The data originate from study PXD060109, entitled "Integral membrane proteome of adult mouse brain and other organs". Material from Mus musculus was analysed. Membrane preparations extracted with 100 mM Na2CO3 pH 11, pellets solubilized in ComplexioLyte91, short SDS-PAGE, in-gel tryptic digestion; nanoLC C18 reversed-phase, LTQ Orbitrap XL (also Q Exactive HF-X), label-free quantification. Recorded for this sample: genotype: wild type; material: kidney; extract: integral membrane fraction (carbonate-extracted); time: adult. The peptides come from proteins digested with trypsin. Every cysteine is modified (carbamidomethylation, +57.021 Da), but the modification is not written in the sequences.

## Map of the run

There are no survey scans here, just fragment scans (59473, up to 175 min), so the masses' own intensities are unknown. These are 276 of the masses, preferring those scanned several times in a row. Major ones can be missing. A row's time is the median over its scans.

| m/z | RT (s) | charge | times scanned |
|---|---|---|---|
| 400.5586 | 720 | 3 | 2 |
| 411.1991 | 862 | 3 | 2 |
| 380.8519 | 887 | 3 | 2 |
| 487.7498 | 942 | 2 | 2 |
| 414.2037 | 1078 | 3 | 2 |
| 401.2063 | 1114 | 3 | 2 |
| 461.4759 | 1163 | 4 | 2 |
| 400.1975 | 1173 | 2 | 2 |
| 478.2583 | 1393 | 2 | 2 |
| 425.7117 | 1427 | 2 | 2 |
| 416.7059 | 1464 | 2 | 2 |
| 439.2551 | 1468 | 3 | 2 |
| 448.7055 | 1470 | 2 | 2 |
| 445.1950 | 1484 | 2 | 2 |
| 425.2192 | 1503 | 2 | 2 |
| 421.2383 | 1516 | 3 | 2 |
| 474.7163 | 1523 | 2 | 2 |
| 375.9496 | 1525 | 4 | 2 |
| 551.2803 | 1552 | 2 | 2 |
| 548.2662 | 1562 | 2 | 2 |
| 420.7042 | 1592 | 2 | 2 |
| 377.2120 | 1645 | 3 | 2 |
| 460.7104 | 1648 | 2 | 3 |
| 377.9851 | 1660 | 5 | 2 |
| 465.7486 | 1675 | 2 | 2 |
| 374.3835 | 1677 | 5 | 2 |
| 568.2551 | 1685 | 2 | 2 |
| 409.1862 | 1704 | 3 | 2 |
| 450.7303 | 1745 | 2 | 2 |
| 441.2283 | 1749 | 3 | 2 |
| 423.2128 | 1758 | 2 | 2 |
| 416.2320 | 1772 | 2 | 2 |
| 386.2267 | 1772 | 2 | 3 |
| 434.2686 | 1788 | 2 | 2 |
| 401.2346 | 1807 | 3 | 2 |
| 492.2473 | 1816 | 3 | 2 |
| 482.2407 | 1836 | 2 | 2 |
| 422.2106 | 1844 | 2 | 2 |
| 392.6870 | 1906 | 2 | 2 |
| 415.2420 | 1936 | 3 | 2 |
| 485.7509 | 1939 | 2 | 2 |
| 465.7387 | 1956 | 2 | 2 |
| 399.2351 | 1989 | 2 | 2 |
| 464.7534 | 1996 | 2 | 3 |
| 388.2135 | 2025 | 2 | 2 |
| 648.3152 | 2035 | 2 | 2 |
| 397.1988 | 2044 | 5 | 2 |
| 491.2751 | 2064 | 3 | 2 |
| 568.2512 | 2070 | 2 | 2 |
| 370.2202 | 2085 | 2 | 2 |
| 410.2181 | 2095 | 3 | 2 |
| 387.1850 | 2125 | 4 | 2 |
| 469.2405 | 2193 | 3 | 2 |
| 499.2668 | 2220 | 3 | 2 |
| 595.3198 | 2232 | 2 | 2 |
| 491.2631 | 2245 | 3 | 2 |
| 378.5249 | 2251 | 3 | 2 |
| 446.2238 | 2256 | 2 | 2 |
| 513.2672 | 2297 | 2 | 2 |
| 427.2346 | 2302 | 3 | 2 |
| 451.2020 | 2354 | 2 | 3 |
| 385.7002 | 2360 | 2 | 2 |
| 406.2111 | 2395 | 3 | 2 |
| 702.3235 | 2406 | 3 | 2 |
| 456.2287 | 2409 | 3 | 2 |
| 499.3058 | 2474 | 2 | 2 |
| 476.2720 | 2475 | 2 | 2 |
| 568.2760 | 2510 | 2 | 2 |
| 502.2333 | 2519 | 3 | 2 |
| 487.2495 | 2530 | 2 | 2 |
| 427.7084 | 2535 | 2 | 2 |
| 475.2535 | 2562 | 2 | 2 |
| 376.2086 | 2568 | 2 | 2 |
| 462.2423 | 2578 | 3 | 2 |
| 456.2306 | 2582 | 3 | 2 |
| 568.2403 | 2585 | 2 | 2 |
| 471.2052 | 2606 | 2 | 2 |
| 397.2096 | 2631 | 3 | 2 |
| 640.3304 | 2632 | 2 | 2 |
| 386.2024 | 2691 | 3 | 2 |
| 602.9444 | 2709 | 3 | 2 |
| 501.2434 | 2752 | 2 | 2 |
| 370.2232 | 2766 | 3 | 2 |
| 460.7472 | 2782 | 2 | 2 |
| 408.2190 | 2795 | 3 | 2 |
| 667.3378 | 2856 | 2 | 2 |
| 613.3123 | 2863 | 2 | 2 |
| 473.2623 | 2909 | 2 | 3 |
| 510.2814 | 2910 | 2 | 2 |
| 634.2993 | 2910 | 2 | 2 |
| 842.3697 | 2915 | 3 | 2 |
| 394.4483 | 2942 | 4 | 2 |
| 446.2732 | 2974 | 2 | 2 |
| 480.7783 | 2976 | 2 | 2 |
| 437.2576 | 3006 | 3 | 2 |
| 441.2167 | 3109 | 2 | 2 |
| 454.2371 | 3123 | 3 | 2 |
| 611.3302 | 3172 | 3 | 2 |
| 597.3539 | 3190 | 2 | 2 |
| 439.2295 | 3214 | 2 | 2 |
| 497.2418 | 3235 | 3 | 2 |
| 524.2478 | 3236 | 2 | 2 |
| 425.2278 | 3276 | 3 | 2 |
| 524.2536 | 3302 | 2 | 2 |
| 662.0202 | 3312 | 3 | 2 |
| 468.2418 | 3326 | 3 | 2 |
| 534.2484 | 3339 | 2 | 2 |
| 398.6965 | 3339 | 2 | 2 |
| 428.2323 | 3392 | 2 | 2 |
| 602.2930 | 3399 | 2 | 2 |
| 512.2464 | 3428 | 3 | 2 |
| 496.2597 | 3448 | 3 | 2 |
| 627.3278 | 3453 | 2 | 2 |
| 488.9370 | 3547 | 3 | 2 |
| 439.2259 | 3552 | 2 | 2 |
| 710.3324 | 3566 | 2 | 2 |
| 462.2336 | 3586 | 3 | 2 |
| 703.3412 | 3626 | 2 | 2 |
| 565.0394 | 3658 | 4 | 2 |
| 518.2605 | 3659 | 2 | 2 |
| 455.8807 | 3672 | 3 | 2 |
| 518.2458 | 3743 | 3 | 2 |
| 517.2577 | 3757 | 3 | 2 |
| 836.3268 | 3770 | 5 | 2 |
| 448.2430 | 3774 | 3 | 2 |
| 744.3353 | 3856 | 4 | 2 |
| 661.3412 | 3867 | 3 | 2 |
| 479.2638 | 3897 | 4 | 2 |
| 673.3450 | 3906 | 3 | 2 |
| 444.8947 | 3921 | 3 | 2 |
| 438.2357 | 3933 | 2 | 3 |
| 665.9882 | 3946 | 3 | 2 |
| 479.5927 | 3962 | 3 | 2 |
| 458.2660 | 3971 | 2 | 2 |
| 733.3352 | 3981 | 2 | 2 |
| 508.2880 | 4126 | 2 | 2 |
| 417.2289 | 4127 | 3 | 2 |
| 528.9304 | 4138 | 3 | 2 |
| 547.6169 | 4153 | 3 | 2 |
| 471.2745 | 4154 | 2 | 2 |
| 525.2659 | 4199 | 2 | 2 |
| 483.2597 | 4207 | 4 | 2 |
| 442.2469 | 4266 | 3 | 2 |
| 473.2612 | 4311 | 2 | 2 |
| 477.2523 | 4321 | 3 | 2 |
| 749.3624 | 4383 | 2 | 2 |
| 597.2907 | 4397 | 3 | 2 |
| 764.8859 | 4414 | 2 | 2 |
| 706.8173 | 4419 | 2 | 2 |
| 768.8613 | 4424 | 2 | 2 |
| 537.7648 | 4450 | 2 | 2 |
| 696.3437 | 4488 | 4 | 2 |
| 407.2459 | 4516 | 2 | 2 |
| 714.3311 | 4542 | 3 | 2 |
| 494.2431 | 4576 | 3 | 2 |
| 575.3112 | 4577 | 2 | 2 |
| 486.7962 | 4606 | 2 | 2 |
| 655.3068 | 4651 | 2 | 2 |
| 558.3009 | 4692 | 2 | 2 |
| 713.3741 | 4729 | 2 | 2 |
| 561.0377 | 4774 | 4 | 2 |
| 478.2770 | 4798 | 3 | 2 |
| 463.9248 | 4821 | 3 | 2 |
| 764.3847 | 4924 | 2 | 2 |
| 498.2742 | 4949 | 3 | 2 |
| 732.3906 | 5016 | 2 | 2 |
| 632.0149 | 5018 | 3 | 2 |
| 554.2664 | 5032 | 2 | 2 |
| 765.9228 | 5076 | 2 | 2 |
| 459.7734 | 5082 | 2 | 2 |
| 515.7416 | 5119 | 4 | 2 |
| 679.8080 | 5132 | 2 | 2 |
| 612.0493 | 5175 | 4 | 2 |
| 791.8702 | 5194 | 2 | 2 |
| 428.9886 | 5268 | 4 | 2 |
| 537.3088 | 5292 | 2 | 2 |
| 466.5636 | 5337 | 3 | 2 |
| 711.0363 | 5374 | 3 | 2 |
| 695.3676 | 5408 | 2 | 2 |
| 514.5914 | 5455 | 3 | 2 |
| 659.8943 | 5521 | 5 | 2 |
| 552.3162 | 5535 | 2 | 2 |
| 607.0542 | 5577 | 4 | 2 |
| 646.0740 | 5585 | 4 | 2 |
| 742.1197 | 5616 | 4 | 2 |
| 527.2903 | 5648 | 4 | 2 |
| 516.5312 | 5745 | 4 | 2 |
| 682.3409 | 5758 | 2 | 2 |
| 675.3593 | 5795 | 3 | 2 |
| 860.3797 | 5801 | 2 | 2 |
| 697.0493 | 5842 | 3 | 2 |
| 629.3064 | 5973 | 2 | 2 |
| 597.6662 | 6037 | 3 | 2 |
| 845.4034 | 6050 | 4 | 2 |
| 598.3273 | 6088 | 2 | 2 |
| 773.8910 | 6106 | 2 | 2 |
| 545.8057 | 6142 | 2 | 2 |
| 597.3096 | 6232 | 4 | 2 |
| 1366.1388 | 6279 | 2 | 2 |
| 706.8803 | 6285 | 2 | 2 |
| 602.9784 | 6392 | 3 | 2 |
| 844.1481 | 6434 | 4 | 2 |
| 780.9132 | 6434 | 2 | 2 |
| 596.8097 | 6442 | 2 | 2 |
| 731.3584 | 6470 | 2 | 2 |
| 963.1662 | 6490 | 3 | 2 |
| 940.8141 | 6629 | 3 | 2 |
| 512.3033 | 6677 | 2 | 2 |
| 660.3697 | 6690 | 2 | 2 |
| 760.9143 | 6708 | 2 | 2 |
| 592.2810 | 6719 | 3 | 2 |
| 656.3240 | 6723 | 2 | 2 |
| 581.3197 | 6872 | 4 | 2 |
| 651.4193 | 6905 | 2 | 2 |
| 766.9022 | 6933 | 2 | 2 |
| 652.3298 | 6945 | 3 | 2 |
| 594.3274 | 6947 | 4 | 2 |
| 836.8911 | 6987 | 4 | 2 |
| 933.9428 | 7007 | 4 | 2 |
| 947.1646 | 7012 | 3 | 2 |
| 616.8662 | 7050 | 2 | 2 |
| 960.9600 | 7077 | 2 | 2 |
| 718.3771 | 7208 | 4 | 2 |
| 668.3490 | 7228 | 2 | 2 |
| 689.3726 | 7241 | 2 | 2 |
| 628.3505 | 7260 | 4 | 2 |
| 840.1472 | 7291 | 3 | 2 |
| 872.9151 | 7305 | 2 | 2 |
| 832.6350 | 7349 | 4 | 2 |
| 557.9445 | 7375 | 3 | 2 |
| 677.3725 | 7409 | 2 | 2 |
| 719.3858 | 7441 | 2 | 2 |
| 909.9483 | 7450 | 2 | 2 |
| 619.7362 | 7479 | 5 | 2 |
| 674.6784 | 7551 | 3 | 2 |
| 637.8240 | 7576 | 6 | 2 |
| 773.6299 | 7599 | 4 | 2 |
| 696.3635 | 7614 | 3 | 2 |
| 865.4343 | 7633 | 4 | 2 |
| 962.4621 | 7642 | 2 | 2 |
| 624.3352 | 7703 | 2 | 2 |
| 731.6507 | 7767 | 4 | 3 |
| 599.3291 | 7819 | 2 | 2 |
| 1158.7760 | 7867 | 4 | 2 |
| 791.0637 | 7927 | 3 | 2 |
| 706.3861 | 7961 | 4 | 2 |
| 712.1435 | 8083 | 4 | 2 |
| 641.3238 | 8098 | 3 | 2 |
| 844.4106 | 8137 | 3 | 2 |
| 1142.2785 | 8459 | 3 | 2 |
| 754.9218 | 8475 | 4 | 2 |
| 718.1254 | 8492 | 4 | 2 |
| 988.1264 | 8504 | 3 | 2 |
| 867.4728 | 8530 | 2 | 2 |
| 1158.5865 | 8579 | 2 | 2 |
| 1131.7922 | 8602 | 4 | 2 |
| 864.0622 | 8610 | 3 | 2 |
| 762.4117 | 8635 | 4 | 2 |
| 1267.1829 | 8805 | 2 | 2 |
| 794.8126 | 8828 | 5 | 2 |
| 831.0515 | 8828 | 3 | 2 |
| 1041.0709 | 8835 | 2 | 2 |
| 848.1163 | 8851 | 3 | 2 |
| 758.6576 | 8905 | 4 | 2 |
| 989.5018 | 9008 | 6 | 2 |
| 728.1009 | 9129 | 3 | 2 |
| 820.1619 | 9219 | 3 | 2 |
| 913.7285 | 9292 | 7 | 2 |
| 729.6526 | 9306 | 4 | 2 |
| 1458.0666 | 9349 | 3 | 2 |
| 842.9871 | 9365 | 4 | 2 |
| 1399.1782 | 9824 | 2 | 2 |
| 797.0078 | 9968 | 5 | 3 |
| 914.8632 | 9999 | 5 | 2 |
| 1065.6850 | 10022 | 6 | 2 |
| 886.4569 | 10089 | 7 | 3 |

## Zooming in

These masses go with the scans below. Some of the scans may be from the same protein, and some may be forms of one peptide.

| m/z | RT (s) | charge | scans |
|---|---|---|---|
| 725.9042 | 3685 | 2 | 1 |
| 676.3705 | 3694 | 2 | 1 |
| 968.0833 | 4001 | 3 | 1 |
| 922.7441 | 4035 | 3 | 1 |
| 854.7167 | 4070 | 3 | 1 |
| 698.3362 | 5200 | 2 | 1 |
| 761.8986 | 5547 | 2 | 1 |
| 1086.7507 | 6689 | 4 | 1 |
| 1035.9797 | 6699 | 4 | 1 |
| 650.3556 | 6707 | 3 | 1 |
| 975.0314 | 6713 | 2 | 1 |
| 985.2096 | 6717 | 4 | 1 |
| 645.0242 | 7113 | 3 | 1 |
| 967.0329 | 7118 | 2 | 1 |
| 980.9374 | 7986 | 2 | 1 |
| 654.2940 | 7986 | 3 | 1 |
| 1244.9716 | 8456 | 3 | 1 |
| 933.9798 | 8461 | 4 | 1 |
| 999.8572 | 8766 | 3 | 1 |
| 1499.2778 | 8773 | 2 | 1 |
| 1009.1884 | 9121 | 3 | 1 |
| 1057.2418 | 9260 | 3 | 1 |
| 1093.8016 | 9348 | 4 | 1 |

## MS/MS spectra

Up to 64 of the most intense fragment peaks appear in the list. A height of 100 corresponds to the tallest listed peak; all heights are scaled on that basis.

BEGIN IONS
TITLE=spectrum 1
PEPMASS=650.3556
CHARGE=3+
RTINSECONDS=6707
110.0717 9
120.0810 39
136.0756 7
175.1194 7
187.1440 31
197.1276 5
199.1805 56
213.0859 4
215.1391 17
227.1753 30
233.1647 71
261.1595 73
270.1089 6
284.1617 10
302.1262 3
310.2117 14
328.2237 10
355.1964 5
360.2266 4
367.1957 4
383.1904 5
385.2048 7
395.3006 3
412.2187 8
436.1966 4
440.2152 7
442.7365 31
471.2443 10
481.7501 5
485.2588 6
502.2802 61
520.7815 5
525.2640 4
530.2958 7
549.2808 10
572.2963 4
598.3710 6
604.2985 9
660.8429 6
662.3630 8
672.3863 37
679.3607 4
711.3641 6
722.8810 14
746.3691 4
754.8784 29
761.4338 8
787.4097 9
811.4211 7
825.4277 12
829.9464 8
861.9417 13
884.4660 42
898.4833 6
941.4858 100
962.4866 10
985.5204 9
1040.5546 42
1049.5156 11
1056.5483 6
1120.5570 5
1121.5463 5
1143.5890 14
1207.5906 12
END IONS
Candidates, best first: {"ILTISTLSASHYILM[+15.9949]NR": 0.99}
Source protein: UDP-glucuronosyltransferase 3A1 (Ugt3a1, Q3UP75)
Labelled peaks:
175.1194	y1
436.1966	y3
549.2808	y4
662.3630	y5
825.4277	y6
962.4866	y7
481.7501	y7^2
1049.5156	y8
525.2640	y8^2
1120.5570	y9
1207.5906	y10
604.2985	y10^2
660.8429	y11^2
711.3641	y12^2
754.8784	y13^2
811.4211	y14^2
861.9417	y15^2
227.1753	b2
328.2237	b3
598.3710	y5-CH4SO
761.4338	y6-CH4SO
898.4833	y7-CH4SO
985.5204	y8-CH4SO
1143.5890	y10-CH4SO
572.2963	y10-CH4SO^2
679.3607	y12-CH4SO^2
722.8810	y13-CH4SO^2
746.3691	y13-NH3^2
829.9464	y15-CH4SO^2
310.2117	b3-H2O
199.1805	a2
110.0717	imm(H)
136.0756	imm(Y)
Another precursor seems to contribute: FLVGPDGIPVMR (2+, m/z 650.86): b2 261.1595, b3 360.2266, y4 502.2802, y6 672.3863, y7 787.4097, y8 884.4660, y9 941.4858, y10 1040.5546

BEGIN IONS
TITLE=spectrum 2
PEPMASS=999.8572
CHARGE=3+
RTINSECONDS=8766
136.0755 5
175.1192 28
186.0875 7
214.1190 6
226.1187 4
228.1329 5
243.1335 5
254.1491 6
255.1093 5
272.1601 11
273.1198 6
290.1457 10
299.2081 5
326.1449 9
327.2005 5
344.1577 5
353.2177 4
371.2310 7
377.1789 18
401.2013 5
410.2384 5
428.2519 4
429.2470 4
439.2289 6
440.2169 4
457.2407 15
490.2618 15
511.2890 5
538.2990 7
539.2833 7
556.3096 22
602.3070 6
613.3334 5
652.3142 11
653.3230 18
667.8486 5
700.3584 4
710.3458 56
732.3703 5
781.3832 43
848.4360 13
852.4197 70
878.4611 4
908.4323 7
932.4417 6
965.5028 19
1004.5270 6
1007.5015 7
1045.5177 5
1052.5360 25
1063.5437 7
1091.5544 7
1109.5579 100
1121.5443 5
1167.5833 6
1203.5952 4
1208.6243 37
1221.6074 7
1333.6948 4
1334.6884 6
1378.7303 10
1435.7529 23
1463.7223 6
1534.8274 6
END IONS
Candidates, best first: {"GQSALVGSSYISALEVGGLVGSIAAGYLSDR": 0.99}
Source protein: Solute carrier family 37 (glucose-6-phosphate transporter), member 4 (Slc37a4, A0A1L1SUI3)
Labelled peaks:
175.1192	y1
290.1457	y2
377.1789	y3
490.2618	y4
653.3230	y5
710.3458	y6
781.3832	y7
852.4197	y8
965.5028	y9
1052.5360	y10
1109.5579	y11
1208.6243	y12
1378.7303	y14
1435.7529	y15
1534.8274	y16
186.0875	b2
273.1198	b3
344.1577	b4
457.2407	b5
556.3096	b6
613.3334	b7
700.3584	b8
1063.5437	b11
1221.6074	b13
1334.6884	b14
1463.7223	b15
1091.5544	y11-H2O
255.1093	b3-H2O
326.1449	b4-H2O
439.2289	b5-H2O
440.2169	b5-NH3
538.2990	b6-H2O
539.2833	b6-NH3
932.4417	b10-H2O
1203.5952	b13-H2O
429.2470	a5
214.1190	internal-VGG
228.1329	internal-GGL
243.1335	internal-LE
254.1491	internal-SAL-H2O
272.1601	internal-SAL
327.2005	internal-VGGL
371.2310	internal-SALV
401.2013	internal-SALE
136.0755	imm(Y)

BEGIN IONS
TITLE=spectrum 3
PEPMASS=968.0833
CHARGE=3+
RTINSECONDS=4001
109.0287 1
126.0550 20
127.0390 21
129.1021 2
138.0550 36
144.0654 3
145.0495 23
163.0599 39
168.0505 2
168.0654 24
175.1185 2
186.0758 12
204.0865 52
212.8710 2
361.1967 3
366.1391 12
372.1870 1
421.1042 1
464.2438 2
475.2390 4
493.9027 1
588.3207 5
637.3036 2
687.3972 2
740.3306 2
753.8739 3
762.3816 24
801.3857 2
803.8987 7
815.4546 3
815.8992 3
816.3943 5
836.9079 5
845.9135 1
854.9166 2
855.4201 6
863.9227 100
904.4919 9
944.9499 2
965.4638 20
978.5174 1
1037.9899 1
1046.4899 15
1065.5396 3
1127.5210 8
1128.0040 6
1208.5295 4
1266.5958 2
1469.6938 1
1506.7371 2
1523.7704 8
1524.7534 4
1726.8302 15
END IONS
Candidates, best first: {"KEN[+1378.4757]SSYQVINWR": 0.90}
Source protein: UDP-glucuronosyltransferase 3A1 (Ugt3a1, Q3UP75)
Labelled peaks:
175.1185	y1
361.1967	y2
475.2390	y3
588.3207	y4
687.3972	y5
815.4546	y6
978.5174	y7
1065.5396	y8
372.1870	b3
138.0550	HexNAc fragment
144.0654	HexNAc fragment
168.0654	HexNAc-2H2O
186.0758	HexNAc-H2O
204.0865	HexNAc
366.1391	HexHexNAc
762.3816	Y0^2
863.9227	Y1^2
965.4638	Y2^2
1046.4899	Y3^2
1127.5210	Y4^2
1208.5295	Y5^2
1523.7704	Y0
1726.8302	Y1

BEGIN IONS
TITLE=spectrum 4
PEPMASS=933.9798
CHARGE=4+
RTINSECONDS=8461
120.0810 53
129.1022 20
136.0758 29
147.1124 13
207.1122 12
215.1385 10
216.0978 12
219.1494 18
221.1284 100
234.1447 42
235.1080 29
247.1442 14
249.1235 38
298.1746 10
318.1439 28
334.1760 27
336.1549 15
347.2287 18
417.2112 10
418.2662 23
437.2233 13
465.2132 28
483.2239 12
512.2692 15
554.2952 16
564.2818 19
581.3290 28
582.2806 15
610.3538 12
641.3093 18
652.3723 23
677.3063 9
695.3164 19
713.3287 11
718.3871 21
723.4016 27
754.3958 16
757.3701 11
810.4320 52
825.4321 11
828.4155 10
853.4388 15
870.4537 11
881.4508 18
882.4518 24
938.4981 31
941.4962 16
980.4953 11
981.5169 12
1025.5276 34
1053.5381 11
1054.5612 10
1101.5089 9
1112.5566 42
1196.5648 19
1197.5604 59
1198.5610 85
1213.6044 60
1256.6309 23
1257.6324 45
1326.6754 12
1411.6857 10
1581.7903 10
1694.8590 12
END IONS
Candidates, best first: {"TFSFVMPSLVDEIALDKDDLGLITSSQSAAYAISK": 0.99}
Source protein: Solute carrier family 37 (glucose-6-phosphate transporter), member 4 (Slc37a4, A0A1L1SUI3)
Labelled peaks:
147.1124	y1
234.1447	y2
347.2287	y3
418.2662	y4
581.3290	y5
652.3723	y6
723.4016	y7
810.4320	y8
938.4981	y9
1025.5276	y10
1112.5566	y11
1213.6044	y12
249.1235	b2
336.1549	b3
483.2239	b4
713.3287	b6
129.1022	y1-H2O
318.1439	b3-H2O
465.2132	b4-H2O
564.2818	b5-H2O
695.3164	b6-H2O
221.1284	a2
207.1122	internal-FS-CO
215.1385	internal-IT
216.0978	internal-SQ
219.1494	internal-FV-CO
235.1080	internal-FS
247.1442	internal-FV
298.1746	internal-PSL
334.1760	internal-SFV
512.2692	internal-PSLVD
641.3093	internal-PSLVDE
120.0810	imm(F)
136.0758	imm(Y)

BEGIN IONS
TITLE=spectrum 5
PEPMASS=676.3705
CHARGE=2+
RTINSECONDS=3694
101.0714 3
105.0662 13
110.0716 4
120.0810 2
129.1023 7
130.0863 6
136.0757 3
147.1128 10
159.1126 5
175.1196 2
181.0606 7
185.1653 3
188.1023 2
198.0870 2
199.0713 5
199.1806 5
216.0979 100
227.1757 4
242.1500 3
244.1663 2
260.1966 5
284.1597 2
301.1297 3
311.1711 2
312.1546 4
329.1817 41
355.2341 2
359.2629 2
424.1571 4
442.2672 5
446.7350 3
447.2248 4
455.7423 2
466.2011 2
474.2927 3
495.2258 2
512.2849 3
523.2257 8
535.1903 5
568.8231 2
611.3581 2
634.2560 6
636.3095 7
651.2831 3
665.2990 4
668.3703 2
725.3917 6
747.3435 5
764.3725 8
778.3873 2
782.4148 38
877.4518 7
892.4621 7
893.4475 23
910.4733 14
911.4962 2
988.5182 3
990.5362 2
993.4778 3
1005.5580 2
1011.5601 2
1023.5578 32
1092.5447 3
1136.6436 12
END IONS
Candidates, best first: {"SQILQGGGHDVIK": 0.99}
Source protein: UDP-glucuronosyltransferase 3A1 (Ugt3a1, Q3UP75)
Labelled peaks:
147.1128	y1
260.1966	y2
359.2629	y3
474.2927	y4
668.3703	y6
725.3917	y7
782.4148	y8
910.4733	y9
455.7423	y9^2
1023.5578	y10
512.2849	y10^2
1136.6436	y11
568.8231	y11^2
216.0979	b2
329.1817	b3
442.2672	b4
993.4778	b10
1092.5447	b11
129.1023	y1-H2O
130.0863	y1-NH3
892.4621	y9-H2O
893.4475	y9-NH3
446.7350	y9-H2O^2
447.2248	y9-NH3^2
198.0870	b2-H2O
199.0713	b2-NH3
311.1711	b3-H2O
312.1546	b3-NH3
188.1023	a2
199.1806	internal-IL-CO
227.1757	internal-IL
242.1500	internal-QI
355.2341	internal-QIL
101.0714	imm(Q)
110.0716	imm(H)

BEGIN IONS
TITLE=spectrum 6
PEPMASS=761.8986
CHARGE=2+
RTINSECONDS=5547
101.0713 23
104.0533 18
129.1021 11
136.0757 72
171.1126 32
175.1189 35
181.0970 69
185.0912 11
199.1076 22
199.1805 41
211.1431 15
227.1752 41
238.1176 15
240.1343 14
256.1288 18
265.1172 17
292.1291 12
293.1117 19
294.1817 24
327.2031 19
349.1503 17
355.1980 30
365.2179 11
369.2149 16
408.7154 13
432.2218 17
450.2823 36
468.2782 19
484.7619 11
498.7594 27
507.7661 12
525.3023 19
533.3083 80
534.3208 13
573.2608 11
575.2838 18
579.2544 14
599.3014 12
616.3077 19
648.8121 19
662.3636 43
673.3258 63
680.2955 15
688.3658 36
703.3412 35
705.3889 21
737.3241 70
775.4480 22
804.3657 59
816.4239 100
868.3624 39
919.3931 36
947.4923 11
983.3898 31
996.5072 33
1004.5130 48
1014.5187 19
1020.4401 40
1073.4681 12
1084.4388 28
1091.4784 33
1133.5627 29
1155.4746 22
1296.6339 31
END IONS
Candidates, best first: {"LLYEGGDIPDFRK": 0.99}
Source protein: UDP-glucuronosyltransferase 3A1 (Ugt3a1, Q3UP75)
Labelled peaks:
450.2823	y3
662.3636	y5
775.4480	y6
947.4923	y8
1004.5130	y9
1133.5627	y10
1296.6339	y11
648.8121	y11^2
227.1752	b2
129.1021	y1-H2O
199.1805	a2
136.0757	imm(Y)
Another precursor seems to contribute: IPSAVGYQPTLATDMGTM[+15.9949]QER (3+, m/z 761.36): y1 175.1189, b2 211.1431, b4 369.2149, y3 432.2218, b5 468.2782, b6 525.3023, y4 579.2544, b7 688.3658, y6 737.3241, b8 816.4239, y7 868.3624, y8 983.3898, b10 1014.5187, y9 1084.4388, y10 1155.4746

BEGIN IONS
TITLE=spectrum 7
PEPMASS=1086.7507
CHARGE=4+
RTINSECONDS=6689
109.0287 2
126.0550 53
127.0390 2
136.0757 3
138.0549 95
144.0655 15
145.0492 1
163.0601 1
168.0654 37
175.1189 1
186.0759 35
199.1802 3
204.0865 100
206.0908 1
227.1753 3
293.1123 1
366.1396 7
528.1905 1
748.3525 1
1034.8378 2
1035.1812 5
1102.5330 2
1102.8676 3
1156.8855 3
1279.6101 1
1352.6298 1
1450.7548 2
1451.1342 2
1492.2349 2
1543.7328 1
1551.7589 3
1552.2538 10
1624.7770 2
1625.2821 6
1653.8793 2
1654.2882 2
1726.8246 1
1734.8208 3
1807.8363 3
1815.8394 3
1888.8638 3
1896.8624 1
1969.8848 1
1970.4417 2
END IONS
Candidates, best first: no reliable match

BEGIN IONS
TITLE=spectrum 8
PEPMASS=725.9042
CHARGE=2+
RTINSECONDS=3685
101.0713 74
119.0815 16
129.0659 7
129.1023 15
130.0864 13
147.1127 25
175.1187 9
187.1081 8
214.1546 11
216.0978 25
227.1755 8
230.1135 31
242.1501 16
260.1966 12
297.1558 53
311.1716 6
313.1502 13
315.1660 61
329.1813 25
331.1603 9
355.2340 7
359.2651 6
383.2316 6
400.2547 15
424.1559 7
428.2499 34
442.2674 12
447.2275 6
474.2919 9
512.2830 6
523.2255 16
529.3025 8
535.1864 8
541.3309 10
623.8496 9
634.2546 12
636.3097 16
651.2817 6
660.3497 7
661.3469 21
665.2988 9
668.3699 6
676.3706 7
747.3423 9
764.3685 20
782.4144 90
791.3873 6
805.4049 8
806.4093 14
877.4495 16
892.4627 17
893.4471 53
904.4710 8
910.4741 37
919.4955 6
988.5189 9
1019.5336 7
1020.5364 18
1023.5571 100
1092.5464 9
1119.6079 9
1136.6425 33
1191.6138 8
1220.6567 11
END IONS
Compared with scan 5, this peptide measures about 99.07 Da heavier. Recurring here: that scan's y3, y4, y6, y8, y9, y10, y10^2 and y11. Shifted by that mass: that scan's b2 to 315.1660 (b3 here), b3 to 428.2499 (b4 here), b4 to 541.3309 (b5 here), b10 to 1092.5464 (b11 here), b11 to 1191.6138 (b12 here).
Candidates, best first: {"VSQILQGGGHDVIK": 0.99}
Source protein: UDP-glucuronosyltransferase 3A1 (Ugt3a1, Q3UP75)
Labelled peaks:
147.1127	y1
260.1966	y2
359.2651	y3
474.2919	y4
668.3699	y6
782.4144	y8
910.4741	y9
1023.5571	y10
512.2830	y10^2
1136.6425	y11
676.3706	y13^2
187.1081	b2
315.1660	b3
428.2499	b4
541.3309	b5
1092.5464	b11
1191.6138	b12
129.1023	y1-H2O
130.0864	y1-NH3
892.4627	y9-H2O
893.4471	y9-NH3
447.2275	y9-NH3^2
1119.6079	y11-NH3
623.8496	y12-H2O^2
297.1558	b3-H2O
400.2547	a4
214.1546	internal-QI-CO
216.0978	internal-SQ
227.1755	internal-IL
242.1501	internal-QI
311.1716	internal-SQI-H2O
329.1813	internal-SQI
355.2340	internal-QIL
442.2674	internal-SQIL
101.0713	imm(Q)

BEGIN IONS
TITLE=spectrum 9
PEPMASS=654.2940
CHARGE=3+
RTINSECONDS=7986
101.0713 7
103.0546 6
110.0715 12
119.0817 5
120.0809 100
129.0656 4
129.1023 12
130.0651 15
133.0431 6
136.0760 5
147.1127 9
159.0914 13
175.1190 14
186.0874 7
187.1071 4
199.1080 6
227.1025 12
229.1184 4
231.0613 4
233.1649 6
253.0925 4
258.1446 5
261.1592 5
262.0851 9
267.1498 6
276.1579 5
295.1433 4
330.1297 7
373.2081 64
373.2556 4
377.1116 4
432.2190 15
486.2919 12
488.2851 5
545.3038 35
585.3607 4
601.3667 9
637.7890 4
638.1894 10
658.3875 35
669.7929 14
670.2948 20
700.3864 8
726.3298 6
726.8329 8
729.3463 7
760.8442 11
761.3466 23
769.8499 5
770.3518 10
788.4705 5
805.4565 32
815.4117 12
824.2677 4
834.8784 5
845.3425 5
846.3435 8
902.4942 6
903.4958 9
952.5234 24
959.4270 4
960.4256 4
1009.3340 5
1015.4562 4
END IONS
Candidates, best first: {"TCCTDWGQFFLIQER": 0.99}
Source protein: Solute carrier family 37 (glucose-6-phosphate transporter), member 4 (Slc37a4, A0A1L1SUI3)
Labelled peaks:
175.1190	y1
432.2190	y3
545.3038	y4
658.3875	y5
805.4565	y6
952.5234	y7
262.0851	b2
638.1894	b5
824.2677	b6
186.0874	internal-GQ
233.1649	internal-FL-CO
261.1592	internal-FL
267.1498	internal-FF-CO
295.1433	internal-FF
377.1116	internal-CTD
101.0713	imm(Q)
120.0809	imm(F)
133.0431	imm(C(cam))
159.0914	imm(W)
Another precursor seems to contribute: KGM[+15.9949]DYLFSQHDLSFLDDVIPEK (4+, m/z 654.07): y1 147.1127, y3 373.2081, y4 486.2919, y5 585.3607, y6 700.3864, y7 815.4117

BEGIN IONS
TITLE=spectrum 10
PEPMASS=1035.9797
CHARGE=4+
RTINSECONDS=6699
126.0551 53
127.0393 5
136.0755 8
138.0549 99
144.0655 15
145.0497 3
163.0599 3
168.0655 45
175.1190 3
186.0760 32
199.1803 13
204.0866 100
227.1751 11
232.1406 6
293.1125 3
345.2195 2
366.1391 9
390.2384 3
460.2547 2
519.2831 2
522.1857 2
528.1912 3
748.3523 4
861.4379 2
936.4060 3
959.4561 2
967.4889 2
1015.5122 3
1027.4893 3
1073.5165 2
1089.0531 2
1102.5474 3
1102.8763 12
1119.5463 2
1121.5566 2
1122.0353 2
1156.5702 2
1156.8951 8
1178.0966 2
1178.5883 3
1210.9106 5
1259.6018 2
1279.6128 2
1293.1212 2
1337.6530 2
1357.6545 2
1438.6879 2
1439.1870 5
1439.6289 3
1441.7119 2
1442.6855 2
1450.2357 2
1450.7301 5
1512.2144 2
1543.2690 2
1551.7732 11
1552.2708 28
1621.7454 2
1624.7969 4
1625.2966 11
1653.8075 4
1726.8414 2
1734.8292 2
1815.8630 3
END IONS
Candidates, best first: {"LLYEGGDIPDFRKEN[+1241.4545]SSYQVINWR": 0.90}
Source protein: UDP-glucuronosyltransferase 3A1 (Ugt3a1, Q3UP75)
Labelled peaks:
175.1190	y1
227.1751	b2
390.2384	b3
519.2831	b4
748.3523	b7
861.4379	b8
1073.5165	b10
1156.5702	b20^2
199.1803	a2
138.0549	HexNAc fragment
144.0655	HexNAc fragment
168.0655	HexNAc-2H2O
186.0760	HexNAc-H2O
204.0866	HexNAc
366.1391	HexHexNAc
528.1912	Hex2HexNAc
1102.5474	Y2^3
1450.2357	Y0^2
1551.7732	Y1^2
1624.7969	Y1+Fuc^2
293.1125	internal-YE
136.0755	imm(Y)
1450.7301	Y0^2 isotope
1552.2708	Y1^2 isotope
1625.2966	Y1+Fuc^2 isotope

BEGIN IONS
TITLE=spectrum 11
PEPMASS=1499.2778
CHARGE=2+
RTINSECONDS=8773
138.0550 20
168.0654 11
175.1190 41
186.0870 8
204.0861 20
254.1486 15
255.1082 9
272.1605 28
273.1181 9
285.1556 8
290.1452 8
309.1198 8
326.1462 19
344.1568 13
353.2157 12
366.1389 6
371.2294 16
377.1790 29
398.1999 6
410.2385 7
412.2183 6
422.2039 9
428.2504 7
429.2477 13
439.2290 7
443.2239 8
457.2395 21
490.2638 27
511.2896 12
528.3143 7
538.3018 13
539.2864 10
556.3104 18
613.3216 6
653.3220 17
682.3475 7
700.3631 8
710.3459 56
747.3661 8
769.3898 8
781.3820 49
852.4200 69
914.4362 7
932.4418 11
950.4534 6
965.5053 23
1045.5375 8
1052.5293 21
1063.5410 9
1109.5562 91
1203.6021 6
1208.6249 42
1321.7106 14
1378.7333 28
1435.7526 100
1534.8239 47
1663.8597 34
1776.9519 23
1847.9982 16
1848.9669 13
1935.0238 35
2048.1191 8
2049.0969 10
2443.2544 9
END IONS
The same neutral mass as scan 2, in a different charge state and at about the same time. Recurring here: scan 2's y8, y9, y10, y11, y12, y14, y15 and y16.
Candidates, best first: {"GQSALVGSSYISALEVGGLVGSIAAGYLSDR": 0.99}
Source protein: Solute carrier family 37 (glucose-6-phosphate transporter), member 4 (Slc37a4, A0A1L1SUI3)
Labelled peaks:
175.1190	y1
290.1452	y2
377.1790	y3
490.2638	y4
653.3220	y5
710.3459	y6
781.3820	y7
852.4200	y8
965.5053	y9
1052.5293	y10
1109.5562	y11
1208.6249	y12
1321.7106	y13
1378.7333	y14
1435.7526	y15
1534.8239	y16
1663.8597	y17
1776.9519	y18
1847.9982	y19
1935.0238	y20
2048.1191	y21
186.0870	b2
273.1181	b3
344.1568	b4
457.2395	b5
556.3104	b6
700.3631	b8
950.4534	b10
1063.5410	b11
255.1082	b3-H2O
326.1462	b4-H2O
439.2290	b5-H2O
538.3018	b6-H2O
539.2864	b6-NH3
682.3475	b8-H2O
769.3898	b9-H2O
932.4418	b10-H2O
1045.5375	b11-H2O
1203.6021	b13-H2O
429.2477	a5
528.3143	a6
254.1486	internal-SAL-H2O
272.1605	internal-SAL
371.2294	internal-SALV

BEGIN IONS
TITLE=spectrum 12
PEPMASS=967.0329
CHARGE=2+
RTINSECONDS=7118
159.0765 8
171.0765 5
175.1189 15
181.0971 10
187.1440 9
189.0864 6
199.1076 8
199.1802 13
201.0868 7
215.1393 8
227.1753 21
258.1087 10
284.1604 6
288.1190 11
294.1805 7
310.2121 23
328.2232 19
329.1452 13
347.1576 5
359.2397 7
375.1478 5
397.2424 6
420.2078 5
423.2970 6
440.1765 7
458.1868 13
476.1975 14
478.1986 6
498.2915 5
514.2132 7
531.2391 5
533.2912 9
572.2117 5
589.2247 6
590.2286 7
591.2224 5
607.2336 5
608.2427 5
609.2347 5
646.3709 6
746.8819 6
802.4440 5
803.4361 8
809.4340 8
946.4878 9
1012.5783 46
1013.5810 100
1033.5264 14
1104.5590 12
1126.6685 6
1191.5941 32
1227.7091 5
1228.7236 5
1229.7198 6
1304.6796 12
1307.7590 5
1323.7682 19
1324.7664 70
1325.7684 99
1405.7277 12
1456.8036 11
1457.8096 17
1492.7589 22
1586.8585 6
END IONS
Compared with scan 1, this peptide measures about 15.99 Da lighter. The peaks in common include that scan's b2, b3 and y1. Moved by the same mass: that scan's y4 to 533.2912, y5 to 646.3709, y6 to 809.4340, y7 to 946.4878, y8 to 1033.5264.
Candidates, best first: {"ILTISTLSASHYILMNR": 0.99}
Source protein: UDP-glucuronosyltransferase 3A1 (Ugt3a1, Q3UP75)
Labelled peaks:
175.1189	y1
533.2912	y4
646.3709	y5
809.4340	y6
946.4878	y7
1033.5264	y8
1104.5590	y9
1191.5941	y10
1304.6796	y11
1405.7277	y12
1492.7589	y13
746.8819	y13^2
227.1753	b2
328.2232	b3
310.2121	b3-H2O
423.2970	b4-H2O
199.1802	a2
Another precursor seems to contribute: TSSAEMPTIPLGSAVEAIR (2+, m/z 965.50): b2 189.0864, b4 347.1576, y3 359.2397, b5 476.1975, y8 802.4440, y10 1012.5783, y13 1323.7682

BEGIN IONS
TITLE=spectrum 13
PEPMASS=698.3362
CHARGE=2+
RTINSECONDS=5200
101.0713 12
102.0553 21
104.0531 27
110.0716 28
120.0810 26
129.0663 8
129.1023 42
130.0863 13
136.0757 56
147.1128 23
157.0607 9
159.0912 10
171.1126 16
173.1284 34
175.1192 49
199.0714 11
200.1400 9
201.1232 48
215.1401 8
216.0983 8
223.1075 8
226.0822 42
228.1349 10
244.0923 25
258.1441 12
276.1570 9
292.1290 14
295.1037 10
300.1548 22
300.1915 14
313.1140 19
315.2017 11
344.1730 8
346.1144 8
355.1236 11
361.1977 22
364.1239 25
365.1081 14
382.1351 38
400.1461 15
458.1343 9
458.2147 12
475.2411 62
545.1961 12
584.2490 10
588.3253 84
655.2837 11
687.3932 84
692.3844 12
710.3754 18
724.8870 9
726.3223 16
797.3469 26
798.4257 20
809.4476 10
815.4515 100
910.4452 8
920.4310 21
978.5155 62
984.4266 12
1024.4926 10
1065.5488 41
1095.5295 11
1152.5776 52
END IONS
Candidates, best first: {"ENSSYQVINWR": 0.99}
Source protein: UDP-glucuronosyltransferase 3A1 (Ugt3a1, Q3UP75)
Labelled peaks:
175.1192	y1
361.1977	y2
475.2411	y3
588.3253	y4
687.3932	y5
815.4515	y6
978.5155	y7
1065.5488	y8
1152.5776	y9
244.0923	b2
344.1730	y2-NH3
458.2147	y3-NH3
798.4257	y6-NH3
226.0822	b2-H2O
313.1140	b3-H2O
400.1461	b4-H2O
102.0553	a1
216.0983	a2
200.1400	internal-QV-CO
228.1349	internal-QV
292.1290	internal-YQ
101.0713	imm(Q)
136.0757	imm(Y)
159.0912	imm(W)

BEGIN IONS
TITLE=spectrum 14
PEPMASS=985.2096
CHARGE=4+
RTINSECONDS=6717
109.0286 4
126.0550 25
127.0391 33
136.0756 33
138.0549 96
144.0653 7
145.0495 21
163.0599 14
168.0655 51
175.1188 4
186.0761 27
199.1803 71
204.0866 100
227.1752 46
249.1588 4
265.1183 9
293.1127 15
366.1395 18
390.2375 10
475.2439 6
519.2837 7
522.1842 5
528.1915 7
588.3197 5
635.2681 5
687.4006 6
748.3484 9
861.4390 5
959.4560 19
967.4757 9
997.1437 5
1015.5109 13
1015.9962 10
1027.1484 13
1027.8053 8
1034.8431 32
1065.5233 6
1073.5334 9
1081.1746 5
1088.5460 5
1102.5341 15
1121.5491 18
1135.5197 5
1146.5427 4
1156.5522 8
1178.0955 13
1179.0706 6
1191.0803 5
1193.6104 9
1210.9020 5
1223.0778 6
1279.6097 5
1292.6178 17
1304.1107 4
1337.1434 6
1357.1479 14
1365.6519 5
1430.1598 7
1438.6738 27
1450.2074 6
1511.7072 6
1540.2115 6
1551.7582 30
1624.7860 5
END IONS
Candidates, best first: {"LLYEGGDIPDFRKEN[+1038.3751]SSYQVINWR": 0.90}
Source protein: UDP-glucuronosyltransferase 3A1 (Ugt3a1, Q3UP75)
Labelled peaks:
175.1188	y1
475.2439	y3
588.3197	y4
687.4006	y5
1191.0803	y20^2
1337.1434	y22^2
227.1752	b2
390.2375	b3
519.2837	b4
748.3484	b7
861.4390	b8
1073.5334	b10
1156.5522	b20^2
199.1803	a2
138.0549	HexNAc fragment
144.0653	HexNAc fragment
168.0655	HexNAc-2H2O
186.0761	HexNAc-H2O
204.0866	HexNAc
366.1395	HexHexNAc
528.1915	Hex2HexNAc
1034.8431	Y1^3
1102.5341	Y2^3
1450.2074	Y0^2
1551.7582	Y1^2
1624.7860	Y1+Fuc^2
265.1183	internal-YE-CO
293.1127	internal-YE
136.0756	imm(Y)

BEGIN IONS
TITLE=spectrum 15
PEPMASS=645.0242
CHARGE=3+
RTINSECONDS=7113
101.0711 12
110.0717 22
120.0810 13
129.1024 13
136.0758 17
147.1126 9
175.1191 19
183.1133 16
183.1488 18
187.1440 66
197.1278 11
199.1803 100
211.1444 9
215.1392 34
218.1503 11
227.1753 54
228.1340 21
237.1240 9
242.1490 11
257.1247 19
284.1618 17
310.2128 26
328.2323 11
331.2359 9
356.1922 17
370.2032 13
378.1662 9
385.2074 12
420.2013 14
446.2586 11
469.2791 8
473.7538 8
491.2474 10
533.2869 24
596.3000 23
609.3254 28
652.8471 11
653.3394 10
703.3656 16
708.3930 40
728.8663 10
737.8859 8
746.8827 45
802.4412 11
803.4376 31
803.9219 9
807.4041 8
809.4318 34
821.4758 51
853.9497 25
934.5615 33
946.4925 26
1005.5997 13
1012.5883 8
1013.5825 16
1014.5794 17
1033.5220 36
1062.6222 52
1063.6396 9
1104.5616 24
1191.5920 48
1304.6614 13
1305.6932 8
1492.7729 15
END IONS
Same neutral mass as scan 12, at another charge and at about the same time. Recurring here: that scan's y4, y6, y7, y8, y9, y10, y13 and y13^2.
Candidates, best first: {"ILTISTLSASHYILMNR": 0.99}
Source protein: UDP-glucuronosyltransferase 3A1 (Ugt3a1, Q3UP75)
Labelled peaks:
175.1191	y1
420.2013	y3
533.2869	y4
809.4318	y6
946.4925	y7
473.7538	y7^2
1033.5220	y8
1104.5616	y9
1191.5920	y10
596.3000	y10^2
652.8471	y11^2
703.3656	y12^2
1492.7729	y13
746.8827	y13^2
853.9497	y15^2
227.1753	b2
310.2128	b3-H2O
199.1803	a2
187.1440	internal-LT-CO
197.1278	internal-LT-H2O
215.1392	internal-LT
110.0717	imm(H)
136.0758	imm(Y)

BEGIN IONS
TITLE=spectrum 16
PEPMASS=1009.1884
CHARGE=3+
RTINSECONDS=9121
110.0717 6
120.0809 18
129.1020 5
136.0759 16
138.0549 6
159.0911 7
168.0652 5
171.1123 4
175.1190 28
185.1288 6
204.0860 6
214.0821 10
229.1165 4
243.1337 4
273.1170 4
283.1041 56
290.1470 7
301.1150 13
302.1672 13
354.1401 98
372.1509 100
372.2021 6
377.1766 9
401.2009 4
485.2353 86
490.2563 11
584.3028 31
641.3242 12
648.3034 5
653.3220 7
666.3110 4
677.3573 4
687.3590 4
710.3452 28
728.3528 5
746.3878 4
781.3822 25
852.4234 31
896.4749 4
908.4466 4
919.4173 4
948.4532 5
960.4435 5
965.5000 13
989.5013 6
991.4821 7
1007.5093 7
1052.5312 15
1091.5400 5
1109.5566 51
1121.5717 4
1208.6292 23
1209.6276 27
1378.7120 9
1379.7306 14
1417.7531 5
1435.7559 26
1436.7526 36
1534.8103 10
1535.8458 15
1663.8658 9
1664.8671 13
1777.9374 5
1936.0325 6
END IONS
Against scan 2, the neutral mass is about 27.99 Da heavier. Shared peaks include that scan's y8, y9, y10, y11, y12, y14, y15 and y16. Moved by the same mass: scan 2's b2 to 214.0821, b3 to 301.1150, b4 to 372.1509, b5 to 485.2353, b6 to 584.3028.
Candidates, best first: {"[+27.9949]-GQSALVGSSYISALEVGGLVGSIAAGYLSDR": 0.90}
Source protein: Solute carrier family 37 (glucose-6-phosphate transporter), member 4 (Slc37a4, A0A1L1SUI3)
Labelled peaks:
175.1190	y1
290.1470	y2
377.1766	y3
490.2563	y4
653.3220	y5
710.3452	y6
781.3822	y7
852.4234	y8
965.5000	y9
1052.5312	y10
1109.5566	y11
1208.6292	y12
1378.7120	y14
1435.7559	y15
1534.8103	y16
1663.8658	y17
214.0821	b2
301.1150	b3
372.1509	b4
485.2353	b5
584.3028	b6
641.3242	b7
728.3528	b8
1091.5400	b11
1417.7531	y15-H2O
283.1041	b3-H2O
354.1401	b4-H2O
960.4435	b10-H2O
273.1170	a3
171.1123	internal-GL
185.1288	internal-AL
229.1165	internal-EV
243.1337	internal-LE
401.2009	internal-SALE
136.0759	imm(Y)
1209.6276	y12 isotope
1436.7526	y15 isotope
1664.8671	y17 isotope

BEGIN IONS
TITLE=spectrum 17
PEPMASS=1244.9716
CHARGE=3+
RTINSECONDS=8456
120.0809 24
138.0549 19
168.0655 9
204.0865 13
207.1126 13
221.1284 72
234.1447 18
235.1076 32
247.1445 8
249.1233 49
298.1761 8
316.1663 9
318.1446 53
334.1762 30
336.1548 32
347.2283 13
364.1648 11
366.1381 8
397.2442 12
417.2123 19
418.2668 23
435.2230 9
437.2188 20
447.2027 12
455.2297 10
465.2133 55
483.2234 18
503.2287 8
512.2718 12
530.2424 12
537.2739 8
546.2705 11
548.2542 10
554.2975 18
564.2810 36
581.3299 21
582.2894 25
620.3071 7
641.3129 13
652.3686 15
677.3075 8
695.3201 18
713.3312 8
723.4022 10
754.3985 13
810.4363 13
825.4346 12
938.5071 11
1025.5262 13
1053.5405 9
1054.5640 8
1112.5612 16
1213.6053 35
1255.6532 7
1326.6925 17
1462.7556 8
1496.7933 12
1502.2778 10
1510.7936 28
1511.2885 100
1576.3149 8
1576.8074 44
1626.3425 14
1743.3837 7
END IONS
The same neutral mass as scan 4, at another charge and at about the same time. Shared peaks include that scan's y4, y5, y6, y7, y8, y10, y11 and y12.
Candidates, best first: {"TFSFVMPSLVDEIALDKDDLGLITSSQSAAYAISK": 0.99}
Source protein: Solute carrier family 37 (glucose-6-phosphate transporter), member 4 (Slc37a4, A0A1L1SUI3)
Labelled peaks:
234.1447	y2
347.2283	y3
418.2668	y4
581.3299	y5
652.3686	y6
723.4022	y7
810.4363	y8
1025.5262	y10
1112.5612	y11
1213.6053	y12
1326.6925	y13
1496.7933	y15
1510.7936	y29^2
1576.3149	y30^2
249.1233	b2
336.1548	b3
483.2234	b4
582.2894	b5
713.3312	b6
1576.8074	b30^2
1502.2778	y29-NH3^2
318.1446	b3-H2O
465.2133	b4-H2O
564.2810	b5-H2O
695.3201	b6-H2O
221.1284	a2
455.2297	a4
554.2975	a5
207.1126	internal-FS-CO
235.1076	internal-FS
247.1445	internal-FV
298.1761	internal-PSL
316.1663	internal-SFV-H2O
334.1762	internal-SFV
397.2442	internal-PSLV
435.2230	internal-YAIS
512.2718	internal-PSLVD
641.3129	internal-PSLVDE
120.0809	imm(F)

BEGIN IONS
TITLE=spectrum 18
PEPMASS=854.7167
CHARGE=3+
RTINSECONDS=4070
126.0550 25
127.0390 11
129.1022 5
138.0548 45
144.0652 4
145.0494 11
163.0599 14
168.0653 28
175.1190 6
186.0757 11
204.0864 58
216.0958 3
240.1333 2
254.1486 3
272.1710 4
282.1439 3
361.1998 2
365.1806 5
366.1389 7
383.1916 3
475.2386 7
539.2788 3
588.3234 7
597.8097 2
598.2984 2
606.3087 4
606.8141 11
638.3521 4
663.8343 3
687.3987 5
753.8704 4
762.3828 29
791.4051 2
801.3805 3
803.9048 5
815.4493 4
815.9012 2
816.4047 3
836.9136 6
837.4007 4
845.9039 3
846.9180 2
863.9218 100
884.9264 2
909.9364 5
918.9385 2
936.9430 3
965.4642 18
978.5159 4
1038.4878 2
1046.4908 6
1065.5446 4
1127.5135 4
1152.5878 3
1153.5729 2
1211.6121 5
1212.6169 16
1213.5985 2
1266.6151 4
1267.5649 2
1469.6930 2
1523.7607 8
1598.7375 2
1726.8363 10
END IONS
Candidates, best first: {"KEN[+1038.3751]SSYQVINWR": 0.90}
Source protein: UDP-glucuronosyltransferase 3A1 (Ugt3a1, Q3UP75)
Labelled peaks:
175.1190	y1
361.1998	y2
475.2386	y3
588.3234	y4
687.3987	y5
815.4493	y6
978.5159	y7
1065.5446	y8
1152.5878	y9
1266.6151	y10
240.1333	b2-H2O
138.0548	HexNAc fragment
144.0652	HexNAc fragment
168.0653	HexNAc-2H2O
186.0757	HexNAc-H2O
204.0864	HexNAc
366.1389	HexHexNAc
762.3828	Y0^2
863.9218	Y1^2
936.9430	Y1+Fuc^2
965.4642	Y2^2
1038.4878	Y2+Fuc^2
1046.4908	Y3^2
1127.5135	Y4^2
1523.7607	Y0
1726.8363	Y1

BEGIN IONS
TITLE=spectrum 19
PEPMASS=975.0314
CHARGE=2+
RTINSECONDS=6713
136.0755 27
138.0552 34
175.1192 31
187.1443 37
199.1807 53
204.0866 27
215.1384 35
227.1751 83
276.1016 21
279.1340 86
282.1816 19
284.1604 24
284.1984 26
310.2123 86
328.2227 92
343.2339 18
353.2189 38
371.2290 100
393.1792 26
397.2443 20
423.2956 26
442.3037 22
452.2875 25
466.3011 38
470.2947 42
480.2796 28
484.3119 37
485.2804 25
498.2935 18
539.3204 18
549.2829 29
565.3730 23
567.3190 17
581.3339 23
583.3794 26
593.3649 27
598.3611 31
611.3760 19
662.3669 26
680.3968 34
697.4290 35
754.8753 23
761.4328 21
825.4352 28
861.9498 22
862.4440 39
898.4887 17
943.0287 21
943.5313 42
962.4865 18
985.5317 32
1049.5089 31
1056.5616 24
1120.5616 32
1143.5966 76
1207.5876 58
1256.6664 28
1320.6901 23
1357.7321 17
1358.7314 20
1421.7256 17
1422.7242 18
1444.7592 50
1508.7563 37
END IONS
Same neutral mass as scan 1, at another charge and at about the same time. Shared peaks include scan 1's y5, y6, y7, y8, y9, y10, y13^2 and y15^2.
Candidates, best first: {"ILTISTLSASHYILM[+15.9949]NR": 0.99}
Source protein: UDP-glucuronosyltransferase 3A1 (Ugt3a1, Q3UP75)
Labelled peaks:
175.1192	y1
549.2829	y4
662.3669	y5
825.4352	y6
962.4865	y7
1049.5089	y8
1120.5616	y9
1207.5876	y10
1320.6901	y11
1421.7256	y12
1508.7563	y13
754.8753	y13^2
861.9498	y15^2
227.1751	b2
328.2227	b3
485.2804	y4-CH4SO
761.4328	y6-CH4SO
898.4887	y7-CH4SO
1056.5616	y9-CH4SO
1143.5966	y10-CH4SO
1357.7321	y12-CH4SO
1444.7592	y13-CH4SO
310.2123	b3-H2O
423.2956	b4-H2O
611.3760	b6-H2O
199.1807	a2
943.0287	precursor-CH4SO^2
136.0755	imm(Y)
862.4440	y15^2 isotope
943.5313	precursor-CH4SO^2 isotope
1358.7314	y12-CH4SO isotope
1422.7242	y12 isotope

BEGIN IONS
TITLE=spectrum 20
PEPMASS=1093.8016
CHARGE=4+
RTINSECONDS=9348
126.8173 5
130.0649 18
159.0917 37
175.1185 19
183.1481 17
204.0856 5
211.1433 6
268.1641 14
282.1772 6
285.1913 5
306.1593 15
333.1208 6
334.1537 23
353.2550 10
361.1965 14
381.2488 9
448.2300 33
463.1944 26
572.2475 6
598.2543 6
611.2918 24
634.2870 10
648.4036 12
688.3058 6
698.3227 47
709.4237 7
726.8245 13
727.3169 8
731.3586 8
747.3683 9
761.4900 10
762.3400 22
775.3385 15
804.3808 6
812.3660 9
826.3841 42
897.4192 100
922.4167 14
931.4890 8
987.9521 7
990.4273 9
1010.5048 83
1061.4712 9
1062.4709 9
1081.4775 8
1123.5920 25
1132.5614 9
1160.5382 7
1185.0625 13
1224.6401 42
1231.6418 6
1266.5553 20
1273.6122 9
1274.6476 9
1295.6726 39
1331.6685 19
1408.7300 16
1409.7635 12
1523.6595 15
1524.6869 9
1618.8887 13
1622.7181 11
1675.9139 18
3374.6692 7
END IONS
Candidates, best first: {"WFEPSQFGTWWAVLSTSMNLAGSLGPILATILAQSYSWR": 0.99}
Source protein: Solute carrier family 37 (glucose-6-phosphate transporter), member 4 (Slc37a4, A0A1L1SUI3)
Labelled peaks:
175.1185	y1
361.1965	y2
448.2300	y3
611.2918	y4
698.3227	y5
826.3841	y6
897.4192	y7
1010.5048	y8
1123.5920	y9
1224.6401	y10
1295.6726	y11
1618.8887	y14
1675.9139	y15
334.1537	b2
463.1944	b3
775.3385	b6
922.4167	b7
1266.5553	b10
1523.6595	b12
1062.4709	b9-H2O
306.1593	a2
183.1481	internal-PI-CO
211.1433	internal-PI
268.1641	internal-LGP
333.1208	internal-SMN
381.2488	internal-LGPI
159.0917	imm(W)

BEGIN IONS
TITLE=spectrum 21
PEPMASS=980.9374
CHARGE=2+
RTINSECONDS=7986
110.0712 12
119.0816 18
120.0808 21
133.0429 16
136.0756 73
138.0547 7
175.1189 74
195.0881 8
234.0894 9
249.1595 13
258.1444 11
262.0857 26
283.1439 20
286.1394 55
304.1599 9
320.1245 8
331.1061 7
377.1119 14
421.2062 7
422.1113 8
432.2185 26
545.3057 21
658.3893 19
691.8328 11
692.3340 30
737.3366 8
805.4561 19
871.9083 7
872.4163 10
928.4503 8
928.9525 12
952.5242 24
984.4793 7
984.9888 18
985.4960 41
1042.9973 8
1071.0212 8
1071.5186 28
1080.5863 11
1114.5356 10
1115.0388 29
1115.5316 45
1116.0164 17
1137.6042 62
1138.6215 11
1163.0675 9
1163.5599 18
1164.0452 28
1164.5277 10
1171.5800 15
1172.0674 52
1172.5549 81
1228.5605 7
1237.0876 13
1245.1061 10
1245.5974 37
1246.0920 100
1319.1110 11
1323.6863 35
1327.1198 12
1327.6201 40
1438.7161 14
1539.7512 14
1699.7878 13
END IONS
The same neutral mass as scan 9, at another charge and at about the same time. The peaks in common include that scan's b2, y1, y3, y4, y5, y6 and y7.
Candidates, best first: {"TCCTDWGQFFLIQER": 0.99}
Source protein: Solute carrier family 37 (glucose-6-phosphate transporter), member 4 (Slc37a4, A0A1L1SUI3)
Labelled peaks:
175.1189	y1
304.1599	y2
432.2185	y3
545.3057	y4
658.3893	y5
805.4561	y6
952.5242	y7
1080.5863	y8
1137.6042	y9
1323.6863	y10
1438.7161	y11
1539.7512	y12
1699.7878	y13
262.0857	b2
422.1113	b3
234.0894	a2
377.1119	internal-CTD
120.0808	imm(F)
133.0429	imm(C(cam))

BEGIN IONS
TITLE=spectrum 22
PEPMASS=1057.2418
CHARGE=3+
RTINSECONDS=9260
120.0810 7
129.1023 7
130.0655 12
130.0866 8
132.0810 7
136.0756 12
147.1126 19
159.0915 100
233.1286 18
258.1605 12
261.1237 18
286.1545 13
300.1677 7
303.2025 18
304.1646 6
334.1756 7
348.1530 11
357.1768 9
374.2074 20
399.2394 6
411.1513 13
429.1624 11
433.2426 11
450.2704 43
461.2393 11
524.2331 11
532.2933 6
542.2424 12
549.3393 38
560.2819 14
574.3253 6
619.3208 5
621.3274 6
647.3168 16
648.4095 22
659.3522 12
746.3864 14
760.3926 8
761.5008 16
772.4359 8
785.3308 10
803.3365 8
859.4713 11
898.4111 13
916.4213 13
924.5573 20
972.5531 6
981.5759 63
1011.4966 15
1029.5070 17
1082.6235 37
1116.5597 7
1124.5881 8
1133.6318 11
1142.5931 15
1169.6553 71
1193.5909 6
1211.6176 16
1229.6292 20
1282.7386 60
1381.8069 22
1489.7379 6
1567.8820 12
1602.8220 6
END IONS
Candidates, best first: {"EESTLQDLLLSPYLWVLSTGYLVVFGVK": 0.99}
Source protein: Solute carrier family 37 (glucose-6-phosphate transporter), member 4 (Slc37a4, A0A1L1SUI3)
Labelled peaks:
147.1126	y1
303.2025	y3
450.2704	y4
549.3393	y5
648.4095	y6
924.5573	y8
981.5759	y9
1082.6235	y10
1169.6553	y11
1282.7386	y12
1381.8069	y13
1567.8820	y14
803.3365	b7
916.4213	b8
1029.5070	b9
1142.5931	b10
1229.6292	b11
1489.7379	b13
1602.8220	b14
129.1023	y1-H2O
130.0866	y1-NH3
433.2426	y4-NH3
429.1624	b4-H2O
542.2424	b5-H2O
785.3308	b7-H2O
898.4111	b8-H2O
1011.4966	b9-H2O
1124.5881	b10-H2O
1211.6176	b11-H2O
233.1286	internal-PY-CO
258.1605	internal-WV-CO
261.1237	internal-PY
286.1545	internal-WV
300.1677	internal-LW
304.1646	internal-VFG
334.1756	internal-GYL
348.1530	internal-SPY
357.1768	internal-LQD
374.2074	internal-PYL
399.2394	internal-LWV
461.2393	internal-LSPY
560.2819	internal-PYLW
659.3522	internal-PYLWV
772.4359	internal-PYLWVL
120.0810	imm(F)
136.0756	imm(Y)
159.0915	imm(W)

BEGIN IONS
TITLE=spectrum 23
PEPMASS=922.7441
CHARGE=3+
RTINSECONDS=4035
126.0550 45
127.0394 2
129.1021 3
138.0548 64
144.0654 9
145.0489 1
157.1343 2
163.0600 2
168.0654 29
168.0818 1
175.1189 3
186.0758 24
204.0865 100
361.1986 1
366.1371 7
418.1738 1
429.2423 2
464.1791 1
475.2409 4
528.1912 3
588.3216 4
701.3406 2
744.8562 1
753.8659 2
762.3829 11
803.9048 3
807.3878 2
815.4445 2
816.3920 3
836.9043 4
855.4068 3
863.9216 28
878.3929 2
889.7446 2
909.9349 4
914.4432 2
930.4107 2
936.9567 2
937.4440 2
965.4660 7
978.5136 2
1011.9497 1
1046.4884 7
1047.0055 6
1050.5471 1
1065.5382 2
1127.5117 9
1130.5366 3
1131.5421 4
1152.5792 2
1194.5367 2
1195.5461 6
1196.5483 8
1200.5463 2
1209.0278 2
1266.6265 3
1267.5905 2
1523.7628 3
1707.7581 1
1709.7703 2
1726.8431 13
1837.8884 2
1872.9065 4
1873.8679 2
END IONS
Candidates, best first: {"KEN[+1241.4545]SSYQVINWR with an M+1 precursor": 0.90}
Source protein: UDP-glucuronosyltransferase 3A1 (Ugt3a1, Q3UP75)
Labelled peaks:
175.1189	y1
361.1986	y2
475.2409	y3
588.3216	y4
815.4445	y6
978.5136	y7
1065.5382	y8
1152.5792	y9
1266.6265	y10
138.0548	HexNAc fragment
144.0654	HexNAc fragment
168.0654	HexNAc-2H2O
186.0758	HexNAc-H2O
204.0865	HexNAc
366.1371	HexHexNAc
528.1912	Hex2HexNAc
762.3829	Y0^2
863.9216	Y1^2
936.9567	Y1+Fuc^2
965.4660	Y2^2
1046.4884	Y3^2
1127.5117	Y4^2
1523.7628	Y0
1726.8431	Y1
1872.9065	Y1+Fuc

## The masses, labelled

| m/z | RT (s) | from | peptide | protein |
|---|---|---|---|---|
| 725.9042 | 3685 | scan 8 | VSQILQGGGHDVIK | Ugt3a1 |
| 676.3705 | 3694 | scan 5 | SQILQGGGHDVIK | Ugt3a1 |
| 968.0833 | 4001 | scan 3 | KEN[+1378.4757]SSYQVINWR | Ugt3a1 |
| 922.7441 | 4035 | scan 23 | KEN[+1241.4545]SSYQVINWR with an M+1 precursor | Ugt3a1 |
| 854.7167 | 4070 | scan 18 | KEN[+1038.3751]SSYQVINWR | Ugt3a1 |
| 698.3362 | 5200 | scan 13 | ENSSYQVINWR | Ugt3a1 |
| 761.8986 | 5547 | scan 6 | LLYEGGDIPDFRK | Ugt3a1 |
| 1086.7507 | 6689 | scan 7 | unknown | - |
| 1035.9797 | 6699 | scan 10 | LLYEGGDIPDFRKEN[+1241.4545]SSYQVINWR | Ugt3a1 |
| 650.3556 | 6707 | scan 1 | ILTISTLSASHYILM[+15.9949]NR | Ugt3a1 |
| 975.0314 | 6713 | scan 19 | ILTISTLSASHYILM[+15.9949]NR | Ugt3a1 |
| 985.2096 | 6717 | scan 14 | LLYEGGDIPDFRKEN[+1038.3751]SSYQVINWR | Ugt3a1 |
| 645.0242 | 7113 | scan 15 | ILTISTLSASHYILMNR | Ugt3a1 |
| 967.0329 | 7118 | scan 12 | ILTISTLSASHYILMNR | Ugt3a1 |
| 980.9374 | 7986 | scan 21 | TCCTDWGQFFLIQER | Slc37a4 |
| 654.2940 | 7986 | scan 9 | TCCTDWGQFFLIQER | Slc37a4 |
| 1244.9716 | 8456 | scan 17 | TFSFVMPSLVDEIALDKDDLGLITSSQSAAYAISK | Slc37a4 |
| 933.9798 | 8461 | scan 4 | TFSFVMPSLVDEIALDKDDLGLITSSQSAAYAISK | Slc37a4 |
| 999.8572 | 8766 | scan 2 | GQSALVGSSYISALEVGGLVGSIAAGYLSDR | Slc37a4 |
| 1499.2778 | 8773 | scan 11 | GQSALVGSSYISALEVGGLVGSIAAGYLSDR | Slc37a4 |
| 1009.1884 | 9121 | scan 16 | [+27.9949]-GQSALVGSSYISALEVGGLVGSIAAGYLSDR | Slc37a4 |
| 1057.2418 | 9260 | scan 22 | EESTLQDLLLSPYLWVLSTGYLVVFGVK | Slc37a4 |
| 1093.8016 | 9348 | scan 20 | WFEPSQFGTWWAVLSTSMNLAGSLGPILATILAQSYSWR | Slc37a4 |

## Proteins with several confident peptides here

- Scans 1, 3, 5, 6, 8, 10, 12, 13, 14, 15, 18, 19 and 23: 7 peptides of UDP-glucuronosyltransferase 3A1 (Ugt3a1, Q3UP75). These scans cover residues 25-79 of its 523 residues.
- Scans 2, 4, 9, 11, 16, 17, 20, 21 and 22: 5 peptides of Solute carrier family 37 (glucose-6-phosphate transporter), member 4 (Slc37a4, A0A1L1SUI3). These scans cover residues 30-64, 128-166 and 213-286 of its 450 residues.